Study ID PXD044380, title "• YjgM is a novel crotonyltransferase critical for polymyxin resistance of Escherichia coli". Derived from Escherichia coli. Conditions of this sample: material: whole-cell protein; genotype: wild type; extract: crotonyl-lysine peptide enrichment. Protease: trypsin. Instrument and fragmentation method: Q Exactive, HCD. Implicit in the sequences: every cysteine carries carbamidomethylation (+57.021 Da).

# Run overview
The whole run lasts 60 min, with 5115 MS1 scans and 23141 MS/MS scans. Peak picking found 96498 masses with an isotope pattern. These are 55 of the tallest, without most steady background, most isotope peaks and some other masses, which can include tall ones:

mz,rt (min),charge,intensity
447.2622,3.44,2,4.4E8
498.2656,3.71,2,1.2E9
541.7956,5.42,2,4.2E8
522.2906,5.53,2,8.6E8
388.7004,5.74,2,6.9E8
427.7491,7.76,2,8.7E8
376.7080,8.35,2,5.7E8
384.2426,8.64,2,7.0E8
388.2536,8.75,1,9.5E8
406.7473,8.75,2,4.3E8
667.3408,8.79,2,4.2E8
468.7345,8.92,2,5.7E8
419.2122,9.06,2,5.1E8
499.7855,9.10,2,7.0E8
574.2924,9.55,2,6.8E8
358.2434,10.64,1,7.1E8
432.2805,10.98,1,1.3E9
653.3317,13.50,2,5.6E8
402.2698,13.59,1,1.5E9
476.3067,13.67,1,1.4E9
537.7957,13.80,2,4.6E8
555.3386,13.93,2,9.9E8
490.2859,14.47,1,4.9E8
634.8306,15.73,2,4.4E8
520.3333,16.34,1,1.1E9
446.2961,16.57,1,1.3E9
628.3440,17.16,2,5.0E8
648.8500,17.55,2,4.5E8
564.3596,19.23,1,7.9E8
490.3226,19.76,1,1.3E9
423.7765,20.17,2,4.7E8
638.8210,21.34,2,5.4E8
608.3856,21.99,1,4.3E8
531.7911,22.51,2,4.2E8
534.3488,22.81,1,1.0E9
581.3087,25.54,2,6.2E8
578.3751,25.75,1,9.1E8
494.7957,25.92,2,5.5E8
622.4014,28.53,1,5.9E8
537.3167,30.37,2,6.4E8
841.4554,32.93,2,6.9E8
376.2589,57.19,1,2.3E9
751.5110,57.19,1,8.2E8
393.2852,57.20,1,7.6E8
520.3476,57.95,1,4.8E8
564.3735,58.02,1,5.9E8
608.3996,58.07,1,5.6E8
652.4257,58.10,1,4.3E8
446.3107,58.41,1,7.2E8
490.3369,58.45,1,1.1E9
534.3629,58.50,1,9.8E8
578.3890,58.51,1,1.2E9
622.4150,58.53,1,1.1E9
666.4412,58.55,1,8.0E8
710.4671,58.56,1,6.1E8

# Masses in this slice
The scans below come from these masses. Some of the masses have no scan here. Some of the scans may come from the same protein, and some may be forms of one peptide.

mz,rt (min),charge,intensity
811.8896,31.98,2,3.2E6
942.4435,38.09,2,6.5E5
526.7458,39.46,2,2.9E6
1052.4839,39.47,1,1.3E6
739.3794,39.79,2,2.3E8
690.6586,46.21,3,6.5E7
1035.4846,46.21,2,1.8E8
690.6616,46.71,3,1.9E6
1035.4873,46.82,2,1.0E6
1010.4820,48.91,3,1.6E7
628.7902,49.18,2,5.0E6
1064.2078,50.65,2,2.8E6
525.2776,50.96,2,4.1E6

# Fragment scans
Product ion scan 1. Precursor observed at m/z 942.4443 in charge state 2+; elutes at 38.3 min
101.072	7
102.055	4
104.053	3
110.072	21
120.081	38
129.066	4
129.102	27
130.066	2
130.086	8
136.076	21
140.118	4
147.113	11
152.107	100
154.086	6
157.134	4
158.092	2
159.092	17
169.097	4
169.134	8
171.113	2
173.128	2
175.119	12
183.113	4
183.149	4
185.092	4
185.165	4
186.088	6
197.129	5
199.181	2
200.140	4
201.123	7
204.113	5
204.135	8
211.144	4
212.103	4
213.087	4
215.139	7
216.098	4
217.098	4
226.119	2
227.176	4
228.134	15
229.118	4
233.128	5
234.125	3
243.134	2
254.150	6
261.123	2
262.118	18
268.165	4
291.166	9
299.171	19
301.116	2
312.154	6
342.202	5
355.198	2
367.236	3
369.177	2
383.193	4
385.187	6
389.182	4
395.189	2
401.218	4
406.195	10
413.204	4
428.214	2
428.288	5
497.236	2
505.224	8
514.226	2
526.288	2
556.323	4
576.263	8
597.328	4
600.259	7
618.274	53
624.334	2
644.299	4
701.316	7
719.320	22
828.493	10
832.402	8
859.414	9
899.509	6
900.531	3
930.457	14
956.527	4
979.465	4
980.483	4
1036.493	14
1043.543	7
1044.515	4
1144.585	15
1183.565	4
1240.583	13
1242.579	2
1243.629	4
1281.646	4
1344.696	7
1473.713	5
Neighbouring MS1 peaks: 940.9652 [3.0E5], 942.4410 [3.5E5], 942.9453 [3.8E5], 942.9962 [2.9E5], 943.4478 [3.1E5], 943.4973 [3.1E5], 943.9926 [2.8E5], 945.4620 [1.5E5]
Annotated peaks: immonium F 120.081; y1-H2O 129.102; y1-NH3 130.086; y1 147.113; a2 234.125; b2 262.118; y3 291.166; internal NAD 301.116; internal DK[Crotonyl]G 369.177; internal ADK[Crotonyl] 383.193; internal K[Crotonyl]GF 401.218; y4 406.195; internal NADK[Crotonyl] 497.236; y6-H2O 600.259; y6 618.274; b5 644.299; b6 701.316; y7 719.320; y8 832.402; y9 979.465; y10 1036.493; y11 1183.565; y12 1240.583
Match: FNADK[Crotonyl]GFGFITPDDGSK
Conf.: probable, 90%

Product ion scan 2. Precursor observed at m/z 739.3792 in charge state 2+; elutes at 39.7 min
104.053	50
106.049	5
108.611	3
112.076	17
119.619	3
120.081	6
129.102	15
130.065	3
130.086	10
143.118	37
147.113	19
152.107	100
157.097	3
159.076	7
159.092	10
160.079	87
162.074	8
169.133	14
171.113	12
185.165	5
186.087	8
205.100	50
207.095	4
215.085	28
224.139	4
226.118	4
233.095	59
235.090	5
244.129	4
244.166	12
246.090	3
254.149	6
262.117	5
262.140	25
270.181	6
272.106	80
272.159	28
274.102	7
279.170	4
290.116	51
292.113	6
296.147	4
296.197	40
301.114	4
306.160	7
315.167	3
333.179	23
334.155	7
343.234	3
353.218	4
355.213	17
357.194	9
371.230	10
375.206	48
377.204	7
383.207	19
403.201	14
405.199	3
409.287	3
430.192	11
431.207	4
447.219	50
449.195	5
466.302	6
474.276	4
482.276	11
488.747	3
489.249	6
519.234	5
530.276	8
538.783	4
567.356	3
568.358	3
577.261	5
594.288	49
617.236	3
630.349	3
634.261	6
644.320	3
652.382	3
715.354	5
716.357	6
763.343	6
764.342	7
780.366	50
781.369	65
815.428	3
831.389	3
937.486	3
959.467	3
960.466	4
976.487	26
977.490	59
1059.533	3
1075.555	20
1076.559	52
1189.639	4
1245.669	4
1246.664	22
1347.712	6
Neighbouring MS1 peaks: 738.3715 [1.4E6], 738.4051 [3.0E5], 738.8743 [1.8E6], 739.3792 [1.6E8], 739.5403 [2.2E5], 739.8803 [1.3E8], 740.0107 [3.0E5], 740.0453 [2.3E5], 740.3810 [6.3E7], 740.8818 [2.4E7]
Annotated peaks: immonium M 104.053; immonium F 120.081; y1-H2O 129.102; y1-NH3 130.086; internal GI-CO 143.118; y1 147.113; internal TG 159.076; immonium W 159.092; internal GI 171.113; internal NA 186.087; a2 205.100; b2-H2O 215.085; b2 233.095; y2-H2O 244.129; internal TGI-H2O 254.149; internal FN 262.117; y2 262.140; internal GIV 270.181; b3-H2O 272.106; internal TGI 272.159; b3 290.116; internal VK[Crotonyl] 296.197; internal NAD 301.114; internal WF-CO 306.160; y3-H2O 315.167; y3 333.179; internal WF 334.155; internal K[Crotonyl]W-CO 355.213; internal TGIV 371.230; a4 375.206; internal K[Crotonyl]W 383.207; b4 403.201; y4-NH3 430.192; y4 447.219; internal GIVK[Crotonyl] 466.302; internal VK[Crotonyl]W 482.276; y7^2+ 488.747; internal WFNA 519.234; internal K[Crotonyl]WF 530.276; y5-NH3 577.261; y5 594.288; internal K[Crotonyl]WFN 644.320; y6-NH3 763.343; y6 780.366; y7-NH3 959.467; y7-NH3 iso1 960.466; y7 976.487; y8 1075.555; y10 1245.669
Match: MTGIVK[Crotonyl]WFNADK
Conf.: likely, 65%
Close rivals: MTGLVK[Crotonyl]WFNADK (unlikely, 30%)

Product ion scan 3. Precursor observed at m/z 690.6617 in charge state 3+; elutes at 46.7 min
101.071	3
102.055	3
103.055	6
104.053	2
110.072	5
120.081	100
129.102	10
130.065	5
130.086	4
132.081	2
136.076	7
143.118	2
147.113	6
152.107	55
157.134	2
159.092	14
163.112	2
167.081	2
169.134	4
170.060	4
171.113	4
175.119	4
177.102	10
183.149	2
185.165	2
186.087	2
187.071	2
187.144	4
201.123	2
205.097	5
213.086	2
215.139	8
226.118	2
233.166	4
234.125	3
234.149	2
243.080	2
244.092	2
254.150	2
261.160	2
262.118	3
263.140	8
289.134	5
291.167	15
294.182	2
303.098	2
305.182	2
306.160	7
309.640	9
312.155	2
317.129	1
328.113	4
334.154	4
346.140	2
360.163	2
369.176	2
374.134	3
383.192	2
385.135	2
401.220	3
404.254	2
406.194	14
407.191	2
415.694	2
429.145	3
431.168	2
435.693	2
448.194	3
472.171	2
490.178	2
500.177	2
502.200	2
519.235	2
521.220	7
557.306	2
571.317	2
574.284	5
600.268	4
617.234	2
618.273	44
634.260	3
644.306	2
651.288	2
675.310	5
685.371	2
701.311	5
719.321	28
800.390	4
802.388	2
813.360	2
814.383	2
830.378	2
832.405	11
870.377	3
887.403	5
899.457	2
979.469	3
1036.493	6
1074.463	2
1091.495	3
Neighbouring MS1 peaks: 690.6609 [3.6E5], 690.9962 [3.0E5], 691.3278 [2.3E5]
Compared with scan 1, this peptide measures about 186.09 Da heavier. The peaks in common include scan 1's y1, y3, y4, y6, y7, y8, y9 and y10. Moved by the same mass: scan 1's b5 to 830.378 (b6 here), b6 to 887.403 (b7 here).
Annotated peaks: immonium F 120.081; y1-H2O 129.102; y1-NH3 130.086; y1 147.113; immonium W 159.092; internal GF-CO 177.102; internal NA 186.087; internal AD 187.071; internal IT-CO 187.144; internal GF 205.097; internal PD 213.086; internal IT 215.139; internal FI-CO 233.166; internal FN-CO 234.125; internal K[Crotonyl]G 254.150; internal FI 261.160; internal FN 262.118; y3 291.167; a2 306.160; y6^2+ 309.640; internal DK[Crotonyl] 312.155; internal PDD 328.113; b2 334.154; y7^2+ 360.163; internal DK[Crotonyl]G 369.176; internal ADK[Crotonyl] 383.192; internal PDDG 385.135; internal K[Crotonyl]GF 401.220; y4 406.194; b6^2+ 415.694; b3-NH3 431.168; b7-NH3^2+ 435.693; b3 448.194; internal PDDGS 472.171; b4 519.235; y5 521.220; y6-H2O 600.268; b5-NH3 617.234; y6 618.273; b5 634.260; y7-H2O 701.311; y7 719.321; a6 802.388; b6-NH3 813.360; b6 830.378; y8 832.405; b7-NH3 870.377; b7 887.403; y9 979.469; y10 1036.493; b9-NH3 1074.463; b9 1091.495
Match: WFNADK[Crotonyl]GFGFITPDDGSK
Conf.: confident, 99%

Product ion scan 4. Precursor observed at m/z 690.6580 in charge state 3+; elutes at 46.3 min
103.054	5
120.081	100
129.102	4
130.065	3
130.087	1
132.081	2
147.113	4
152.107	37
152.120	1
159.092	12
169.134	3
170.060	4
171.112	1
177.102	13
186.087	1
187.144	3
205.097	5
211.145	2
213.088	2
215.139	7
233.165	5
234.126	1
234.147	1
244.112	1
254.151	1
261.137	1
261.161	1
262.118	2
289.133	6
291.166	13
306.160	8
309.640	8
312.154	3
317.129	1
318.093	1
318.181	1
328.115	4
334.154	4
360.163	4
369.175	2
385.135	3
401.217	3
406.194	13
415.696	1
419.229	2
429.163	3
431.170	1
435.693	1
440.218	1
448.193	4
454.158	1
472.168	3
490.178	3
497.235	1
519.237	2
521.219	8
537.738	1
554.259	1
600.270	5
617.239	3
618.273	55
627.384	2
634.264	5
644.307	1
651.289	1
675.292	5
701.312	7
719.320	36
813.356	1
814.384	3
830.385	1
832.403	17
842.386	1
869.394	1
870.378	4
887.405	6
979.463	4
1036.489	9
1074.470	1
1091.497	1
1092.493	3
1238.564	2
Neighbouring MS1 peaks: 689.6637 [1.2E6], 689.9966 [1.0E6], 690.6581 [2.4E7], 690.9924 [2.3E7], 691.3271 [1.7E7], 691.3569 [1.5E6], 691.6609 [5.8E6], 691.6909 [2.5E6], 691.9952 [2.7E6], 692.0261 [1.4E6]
Same precursor as scan 3 and at about the same time. Shared peaks include scan 3's y5, y6, y6^2+, y7, y7^2+, y8, y9 and y10.
Annotated peaks: immonium F 120.081; y1-H2O 129.102; y1-NH3 130.087; y1 147.113; immonium W 159.092; internal GF-CO 177.102; internal NA 186.087; internal IT-CO 187.144; internal GF 205.097; internal PD 213.088; internal IT 215.139; internal FI-CO 233.165; y2 234.147; internal K[Crotonyl]G 254.151; internal FI 261.161; internal FN 262.118; y3 291.166; a2 306.160; y6^2+ 309.640; internal DK[Crotonyl] 312.154; internal GFI 318.181; internal PDD 328.115; b2 334.154; y7^2+ 360.163; internal DK[Crotonyl]G 369.175; internal PDDG 385.135; internal K[Crotonyl]GF 401.217; y4 406.194; b6^2+ 415.696; internal GFIT 419.229; internal TPDD 429.163; b3-NH3 431.170; b7-NH3^2+ 435.693; b3 448.193; internal PDDGS 472.168; internal NADK[Crotonyl] 497.235; b4 519.237; y5 521.219; b9-NH3^2+ 537.738; y6-H2O 600.270; b5-NH3 617.239; y6 618.273; b5 634.264; y7-H2O 701.312; y7 719.320; b6-NH3 813.356; y8-H2O 814.384; b6 830.385; y8 832.403; b7-H2O 869.394; b7-NH3 870.378; b7 887.405; y9 979.463; y10 1036.489; b9-NH3 1074.470; b9 1091.497; b10 1238.564
Match: WFNADK[Crotonyl]GFGFITPDDGSK
Conf.: confident, 99%

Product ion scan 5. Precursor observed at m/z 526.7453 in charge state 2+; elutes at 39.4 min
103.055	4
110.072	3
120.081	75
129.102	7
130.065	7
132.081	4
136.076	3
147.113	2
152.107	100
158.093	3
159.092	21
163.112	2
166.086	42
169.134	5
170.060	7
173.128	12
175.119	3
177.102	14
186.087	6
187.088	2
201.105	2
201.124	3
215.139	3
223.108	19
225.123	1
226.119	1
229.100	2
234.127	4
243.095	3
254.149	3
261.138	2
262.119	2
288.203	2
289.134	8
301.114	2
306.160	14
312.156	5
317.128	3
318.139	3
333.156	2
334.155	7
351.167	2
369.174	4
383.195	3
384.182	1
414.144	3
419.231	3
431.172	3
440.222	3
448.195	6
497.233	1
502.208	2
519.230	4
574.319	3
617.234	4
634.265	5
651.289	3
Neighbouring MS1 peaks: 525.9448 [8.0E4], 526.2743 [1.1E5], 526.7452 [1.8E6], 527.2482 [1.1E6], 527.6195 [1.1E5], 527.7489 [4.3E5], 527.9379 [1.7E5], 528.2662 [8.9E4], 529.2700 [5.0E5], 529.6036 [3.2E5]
Against scan 4, the neutral mass is about 1017.48 Da lighter. Shared peaks include scan 4's b2, b3, b4 and b5.
Annotated peaks: immonium F 120.081; internal NA-CO 158.093; immonium W 159.092; y1 166.086; internal NA 186.087; y2 223.108; internal K[Crotonyl]G 254.149; internal FN 262.119; internal NAD 301.114; a2 306.160; internal DK[Crotonyl] 312.156; internal FNA 333.156; b2 334.155; y6-H2O^2+ 351.167; internal DK[Crotonyl]G 369.174; internal ADK[Crotonyl] 383.195; y3 419.231; b3-NH3 431.172; b3 448.195; internal NADK[Crotonyl] 497.233; b4-NH3 502.208; b4 519.230; b5-NH3 617.234; b5 634.265
Match: WFNADK[Crotonyl]GF
Conf.: probable, 90%

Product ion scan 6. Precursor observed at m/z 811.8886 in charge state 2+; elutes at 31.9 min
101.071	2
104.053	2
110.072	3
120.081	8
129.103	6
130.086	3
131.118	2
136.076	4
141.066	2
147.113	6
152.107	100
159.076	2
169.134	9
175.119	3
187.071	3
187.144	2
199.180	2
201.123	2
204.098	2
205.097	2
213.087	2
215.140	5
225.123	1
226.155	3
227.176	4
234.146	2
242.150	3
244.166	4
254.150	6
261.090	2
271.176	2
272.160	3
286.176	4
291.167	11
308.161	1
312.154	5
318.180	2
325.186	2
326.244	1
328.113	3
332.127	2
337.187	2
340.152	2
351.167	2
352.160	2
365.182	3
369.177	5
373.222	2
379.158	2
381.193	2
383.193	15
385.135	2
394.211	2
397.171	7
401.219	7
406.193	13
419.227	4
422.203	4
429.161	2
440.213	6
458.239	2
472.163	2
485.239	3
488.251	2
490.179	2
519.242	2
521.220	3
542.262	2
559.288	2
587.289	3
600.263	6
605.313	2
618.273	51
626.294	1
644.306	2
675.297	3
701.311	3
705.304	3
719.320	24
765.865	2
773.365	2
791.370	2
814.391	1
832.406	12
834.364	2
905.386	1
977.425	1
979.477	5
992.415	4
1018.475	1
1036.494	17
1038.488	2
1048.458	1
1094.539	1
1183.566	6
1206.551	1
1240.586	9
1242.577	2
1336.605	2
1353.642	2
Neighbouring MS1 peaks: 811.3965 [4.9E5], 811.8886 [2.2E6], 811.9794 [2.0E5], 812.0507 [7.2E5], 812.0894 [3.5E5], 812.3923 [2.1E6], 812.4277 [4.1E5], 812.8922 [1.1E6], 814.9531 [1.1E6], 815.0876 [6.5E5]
Against scan 1, this peptide measures about 261.11 Da lighter. Recurring here: that scan's y4, y6, y7, y8, y9, y10, y11 and y12. Moved by the same mass: that scan's b5 to 383.193 (b3 here), b6 to 440.213 (b4 here).
Annotated peaks: immonium F 120.081; y1-H2O 129.103; y1-NH3 130.086; y1 147.113; a2 159.076; b2 187.071; internal IT-CO 187.144; internal GF 205.097; internal PD 213.087; internal IT 215.140; internal K[Crotonyl]G-CO 226.155; y2 234.146; internal K[Crotonyl]G 254.150; y3 291.167; internal DK[Crotonyl] 312.154; internal GFI 318.180; internal PDD 328.113; b3-H2O 365.182; internal DK[Crotonyl]G 369.177; b3 383.193; internal PDDG 385.135; internal K[Crotonyl]GF 401.219; y4 406.193; internal GFIT 419.227; b4-H2O 422.203; internal TPDD 429.161; b4 440.213; internal K[Crotonyl]GFG 458.239; y5 521.220; a5 559.288; b5 587.289; y6-H2O 600.263; y6 618.273; b6-H2O 626.294; b6 644.306; y7-H2O 701.311; y7 719.320; b7-H2O 773.365; b7 791.370; y8-H2O 814.391; y8 832.406; y9 979.477; y10-H2O 1018.475; y10 1036.494; y11 1183.566; y12 1240.586
Match: ADK[Crotonyl]GFGFITPDDGSK
Conf.: probable, 90%

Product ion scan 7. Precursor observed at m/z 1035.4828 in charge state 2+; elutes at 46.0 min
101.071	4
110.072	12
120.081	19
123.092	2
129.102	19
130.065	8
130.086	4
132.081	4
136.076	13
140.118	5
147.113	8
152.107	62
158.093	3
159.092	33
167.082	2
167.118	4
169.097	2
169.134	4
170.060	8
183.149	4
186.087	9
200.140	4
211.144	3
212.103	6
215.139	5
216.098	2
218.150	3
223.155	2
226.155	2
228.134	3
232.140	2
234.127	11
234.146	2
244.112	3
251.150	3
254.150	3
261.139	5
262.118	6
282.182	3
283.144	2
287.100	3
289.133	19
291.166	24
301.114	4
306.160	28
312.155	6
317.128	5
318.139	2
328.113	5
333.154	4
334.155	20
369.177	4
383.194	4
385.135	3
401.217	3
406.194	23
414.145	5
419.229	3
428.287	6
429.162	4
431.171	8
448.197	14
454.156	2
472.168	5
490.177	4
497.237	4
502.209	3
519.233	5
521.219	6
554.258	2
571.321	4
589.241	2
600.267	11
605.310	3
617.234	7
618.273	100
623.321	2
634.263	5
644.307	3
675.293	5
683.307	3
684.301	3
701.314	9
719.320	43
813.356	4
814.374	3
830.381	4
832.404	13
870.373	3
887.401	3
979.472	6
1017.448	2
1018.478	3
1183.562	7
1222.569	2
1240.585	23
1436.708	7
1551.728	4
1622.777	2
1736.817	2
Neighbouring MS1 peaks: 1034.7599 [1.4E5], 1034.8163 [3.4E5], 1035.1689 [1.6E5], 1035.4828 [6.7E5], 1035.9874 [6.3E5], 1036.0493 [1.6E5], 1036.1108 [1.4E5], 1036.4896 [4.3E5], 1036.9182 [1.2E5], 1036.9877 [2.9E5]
The same neutral mass as scan 4, at another charge and at about the same time. The peaks in common include that scan's y2, y3, y4, y5, y6, y7, y8 and y9.
Annotated peaks: immonium F 120.081; y1-H2O 129.102; y1-NH3 130.086; y1 147.113; internal NA-CO 158.093; immonium W 159.092; internal NA 186.087; internal IT 215.139; internal K[Crotonyl]G-CO 226.155; y2 234.146; internal K[Crotonyl]G 254.150; internal FN 262.118; y3 291.166; internal NAD 301.114; a2 306.160; internal DK[Crotonyl] 312.155; internal PDD 328.113; internal FNA 333.154; b2 334.155; internal DK[Crotonyl]G 369.177; internal ADK[Crotonyl] 383.194; internal PDDG 385.135; internal K[Crotonyl]GF 401.217; y4 406.194; internal GFIT 419.229; internal TPDD 429.162; b3-NH3 431.171; b3 448.197; internal PDDGS 472.168; internal NADK[Crotonyl] 497.237; b4-NH3 502.209; b4 519.233; y5 521.219; y6-H2O 600.267; b5-NH3 617.234; y6 618.273; b5 634.263; y7-H2O 701.314; y7 719.320; b6-NH3 813.356; b6 830.381; y8 832.404; b7-NH3 870.373; b7 887.401; y9 979.472; b8-NH3 1017.448; y10-H2O 1018.478; y11 1183.562; y12-H2O 1222.569; y12 1240.585; y13 1436.708; y14 1551.728; y15 1622.777; y16 1736.817
Match: WFNADK[Crotonyl]GFGFITPDDGSK
Conf.: confident, 99%

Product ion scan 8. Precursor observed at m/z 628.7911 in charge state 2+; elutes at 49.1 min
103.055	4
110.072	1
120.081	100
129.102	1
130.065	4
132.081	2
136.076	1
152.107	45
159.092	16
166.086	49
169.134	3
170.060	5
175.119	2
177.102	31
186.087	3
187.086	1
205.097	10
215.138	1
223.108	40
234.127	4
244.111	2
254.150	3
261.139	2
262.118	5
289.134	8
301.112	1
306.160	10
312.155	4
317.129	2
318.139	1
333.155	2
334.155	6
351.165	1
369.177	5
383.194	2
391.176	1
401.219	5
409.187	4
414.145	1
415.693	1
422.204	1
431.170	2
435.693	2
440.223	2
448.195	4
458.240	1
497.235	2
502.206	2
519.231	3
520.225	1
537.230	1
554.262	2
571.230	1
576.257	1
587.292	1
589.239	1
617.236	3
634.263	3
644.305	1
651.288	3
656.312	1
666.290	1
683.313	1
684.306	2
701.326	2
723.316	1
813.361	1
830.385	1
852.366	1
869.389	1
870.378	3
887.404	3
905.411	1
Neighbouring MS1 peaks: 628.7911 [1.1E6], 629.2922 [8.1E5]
Compared with scan 5, the neutral mass is about 204.09 Da heavier. Shared peaks include that scan's b2, b3, b4, b5, y1 and y2.
Annotated peaks: immonium F 120.081; immonium W 159.092; y1 166.086; internal NA 186.087; y2-H2O 205.097; y2 223.108; internal K[Crotonyl]G 254.150; internal FN 262.118; internal NAD 301.112; a2 306.160; internal DK[Crotonyl] 312.155; internal FNA 333.155; b2 334.155; internal DK[Crotonyl]G 369.177; internal ADK[Crotonyl] 383.194; internal K[Crotonyl]GF 401.219; y4-H2O 409.187; b6^2+ 415.693; b3-NH3 431.170; b7-NH3^2+ 435.693; b3 448.195; internal K[Crotonyl]GFG 458.240; internal NADK[Crotonyl] 497.235; b4-NH3 502.206; b4 519.231; b5-NH3 617.236; b5 634.263; b6-NH3 813.361; b6 830.385; b7-H2O 869.389; b7-NH3 870.378; b7 887.404; y8-H2O 905.411
Match: WFNADK[Crotonyl]GFGF
Conf.: probable, 90%

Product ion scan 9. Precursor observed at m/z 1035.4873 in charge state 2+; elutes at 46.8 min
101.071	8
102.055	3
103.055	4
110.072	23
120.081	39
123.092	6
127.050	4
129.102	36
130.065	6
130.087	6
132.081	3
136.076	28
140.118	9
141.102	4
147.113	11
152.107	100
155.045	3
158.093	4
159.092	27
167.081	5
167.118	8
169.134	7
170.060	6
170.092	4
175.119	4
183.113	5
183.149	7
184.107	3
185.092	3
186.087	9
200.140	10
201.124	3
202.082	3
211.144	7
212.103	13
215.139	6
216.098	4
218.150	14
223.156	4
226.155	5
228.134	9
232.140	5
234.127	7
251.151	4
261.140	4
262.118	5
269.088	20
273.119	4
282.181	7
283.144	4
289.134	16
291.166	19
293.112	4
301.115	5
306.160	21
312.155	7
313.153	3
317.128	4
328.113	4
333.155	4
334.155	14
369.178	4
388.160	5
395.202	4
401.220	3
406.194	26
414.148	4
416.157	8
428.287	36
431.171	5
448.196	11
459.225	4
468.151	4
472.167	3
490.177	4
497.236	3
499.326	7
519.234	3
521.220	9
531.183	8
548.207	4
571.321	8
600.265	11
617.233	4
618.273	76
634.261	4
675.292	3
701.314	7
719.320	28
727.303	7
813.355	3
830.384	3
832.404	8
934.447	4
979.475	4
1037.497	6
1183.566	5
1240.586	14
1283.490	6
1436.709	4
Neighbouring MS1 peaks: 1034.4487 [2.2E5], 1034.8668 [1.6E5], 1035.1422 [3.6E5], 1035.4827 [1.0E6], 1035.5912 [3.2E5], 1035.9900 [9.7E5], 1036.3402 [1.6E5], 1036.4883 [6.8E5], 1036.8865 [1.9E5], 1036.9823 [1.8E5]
The same neutral mass as scan 3, in a different charge state and at about the same time. Shared peaks include scan 3's y1, y3, y4, y5, y6, y7, y8 and y9.
Annotated peaks: immonium F 120.081; y1-H2O 129.102; y1-NH3 130.087; y1 147.113; immonium W 159.092; internal GFG 262.118; y3 291.166; internal NAD 301.115; a2 306.160; internal PDD 328.113; internal FNA 333.155; b2 334.155; internal DK[Crotonyl]G 369.178; internal K[Crotonyl]GF 401.220; y4 406.194; b3-NH3 431.171; b3 448.196; internal PDDGS 472.167; internal NADK[Crotonyl] 497.236; b4 519.234; y5 521.220; y6-H2O 600.265; b5-NH3 617.233; y6 618.273; b5 634.261; y7-H2O 701.314; y7 719.320; b6-NH3 813.355; b6 830.384; y8 832.404; y9 979.475; y11 1183.566; y12 1240.586; y13 1436.709
Match: WFNADK[Crotonyl]GFGFITPDDGSK
Conf.: confident, 99%

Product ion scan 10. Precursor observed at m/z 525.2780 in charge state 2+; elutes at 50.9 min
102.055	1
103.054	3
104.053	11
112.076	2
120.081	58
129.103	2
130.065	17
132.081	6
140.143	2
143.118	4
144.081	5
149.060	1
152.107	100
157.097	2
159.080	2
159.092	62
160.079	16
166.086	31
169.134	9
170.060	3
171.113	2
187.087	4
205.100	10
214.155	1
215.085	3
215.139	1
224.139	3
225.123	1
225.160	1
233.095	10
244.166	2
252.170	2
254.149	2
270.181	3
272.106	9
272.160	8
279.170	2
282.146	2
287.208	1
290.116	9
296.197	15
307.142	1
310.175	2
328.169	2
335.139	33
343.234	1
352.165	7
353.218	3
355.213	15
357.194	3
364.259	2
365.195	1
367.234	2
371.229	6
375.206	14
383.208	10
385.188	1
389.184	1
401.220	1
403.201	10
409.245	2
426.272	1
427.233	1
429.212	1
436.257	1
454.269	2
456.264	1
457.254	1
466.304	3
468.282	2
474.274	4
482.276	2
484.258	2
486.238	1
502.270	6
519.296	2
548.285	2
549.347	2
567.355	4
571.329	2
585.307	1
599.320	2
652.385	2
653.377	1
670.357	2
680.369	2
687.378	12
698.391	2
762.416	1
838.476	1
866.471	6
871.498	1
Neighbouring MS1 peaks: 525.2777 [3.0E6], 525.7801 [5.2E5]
Annotated peaks: immonium M 104.053; immonium F 120.081; immonium W 159.092; y1 166.086; a2 205.100; b2-H2O 215.085; b2 233.095; internal TGI-H2O 254.149; internal GIV 270.181; b3-H2O 272.106; internal TGI 272.160; b3 290.116; y2 352.165; internal TGIV 371.229; a4 375.206; b4-H2O 385.188; b4 403.201; internal GIVK[Crotonyl] 466.304; a5 474.274; internal VK[Crotonyl]W 482.276; b5-H2O 484.258; b5 502.270; y3 548.285; b6 698.391
Match: MTGIVK[Crotonyl]WF
Conf.: likely, 65%
Close rivals: MTGLVK[Crotonyl]WF (unlikely, 25%)

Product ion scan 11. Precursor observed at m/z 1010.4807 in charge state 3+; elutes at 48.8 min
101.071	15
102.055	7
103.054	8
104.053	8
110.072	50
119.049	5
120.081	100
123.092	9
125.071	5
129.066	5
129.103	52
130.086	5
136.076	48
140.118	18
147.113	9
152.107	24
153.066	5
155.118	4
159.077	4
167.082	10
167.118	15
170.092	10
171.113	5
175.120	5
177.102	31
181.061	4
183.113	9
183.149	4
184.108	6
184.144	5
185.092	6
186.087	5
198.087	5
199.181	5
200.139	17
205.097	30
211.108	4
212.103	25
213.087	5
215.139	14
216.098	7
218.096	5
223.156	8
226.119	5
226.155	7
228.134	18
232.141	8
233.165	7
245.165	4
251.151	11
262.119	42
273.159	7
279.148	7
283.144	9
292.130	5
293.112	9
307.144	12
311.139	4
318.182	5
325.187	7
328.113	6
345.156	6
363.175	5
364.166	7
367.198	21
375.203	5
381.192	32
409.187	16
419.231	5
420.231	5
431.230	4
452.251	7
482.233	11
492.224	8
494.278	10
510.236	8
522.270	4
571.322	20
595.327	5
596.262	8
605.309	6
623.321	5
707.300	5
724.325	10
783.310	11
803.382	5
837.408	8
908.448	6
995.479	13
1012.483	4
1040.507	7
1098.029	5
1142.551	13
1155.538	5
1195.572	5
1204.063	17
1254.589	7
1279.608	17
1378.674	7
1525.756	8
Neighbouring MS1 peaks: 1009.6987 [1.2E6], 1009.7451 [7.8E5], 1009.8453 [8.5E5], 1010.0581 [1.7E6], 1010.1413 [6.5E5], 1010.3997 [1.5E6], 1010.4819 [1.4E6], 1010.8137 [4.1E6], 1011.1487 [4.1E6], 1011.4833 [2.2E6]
Annotated peaks: immonium Q 101.071; immonium H 110.072; immonium F 120.081; y1-H2O 129.103; y1-NH3 130.086; immonium Y 136.076; y1 147.113; internal SA 159.077; a2 177.102; internal PD-CO 185.092; b2 205.097; internal PD 213.087; internal IT 215.139; b3 262.119; internal GFI 318.182; internal PDD 328.113; y3 367.198; a4 381.192; b4 409.187; internal GFIT 419.231; a5 494.278; b5 522.270; a6 595.327; y5 596.262; b6-H2O 605.309; b6 623.321; y6-NH3 707.300; y6 724.325; y7 837.408; y8 908.448; y9 995.479; y18^2+ 1040.507; y19^2+ 1098.029; y10 1142.551; y20^2+ 1155.538; y21^2+ 1204.063; y22^2+ 1254.589; y11 1279.608; y12 1378.674; y13 1525.756
Match: GFGFITPDDGSK[Crotonyl]DVFVHFSAIQNDGYK
Conf.: confident, 99%

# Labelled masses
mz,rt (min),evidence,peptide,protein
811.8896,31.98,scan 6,ADK[Crotonyl]GFGFITPDDGSK,cspA (or a close relative)
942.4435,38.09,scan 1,FNADK[Crotonyl]GFGFITPDDGSK,cspA (or a close relative)
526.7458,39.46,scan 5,WFNADK[Crotonyl]GF,cspA (or a close relative)
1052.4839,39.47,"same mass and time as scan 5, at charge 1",WFNADK[Crotonyl]GF,cspA (or a close relative)
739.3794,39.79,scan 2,MTGIVK[Crotonyl]WFNADK (I or L uncertain),cspA (or a close relative)
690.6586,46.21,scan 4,WFNADK[Crotonyl]GFGFITPDDGSK,cspA (or a close relative)
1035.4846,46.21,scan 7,WFNADK[Crotonyl]GFGFITPDDGSK,cspA (or a close relative)
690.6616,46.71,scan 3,WFNADK[Crotonyl]GFGFITPDDGSK,cspA (or a close relative)
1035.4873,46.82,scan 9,WFNADK[Crotonyl]GFGFITPDDGSK,cspA (or a close relative)
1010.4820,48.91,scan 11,GFGFITPDDGSK[Crotonyl]DVFVHFSAIQNDGYK,cspA
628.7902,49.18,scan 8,WFNADK[Crotonyl]GFGF,cspA (or a close relative)
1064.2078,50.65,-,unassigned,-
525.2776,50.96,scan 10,MTGIVK[Crotonyl]WF (I or L uncertain),cspA (or a close relative)

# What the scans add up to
- Scans 1, 2, 3, 4, 5, 6, 7, 8, 9, 10 and 11: 8 peptides of Cold shock protein CspA (cspA, P0A9Y1). These scans cover residues 5-43 of its 70 residues. 7 of the peptides could also come from a close relative.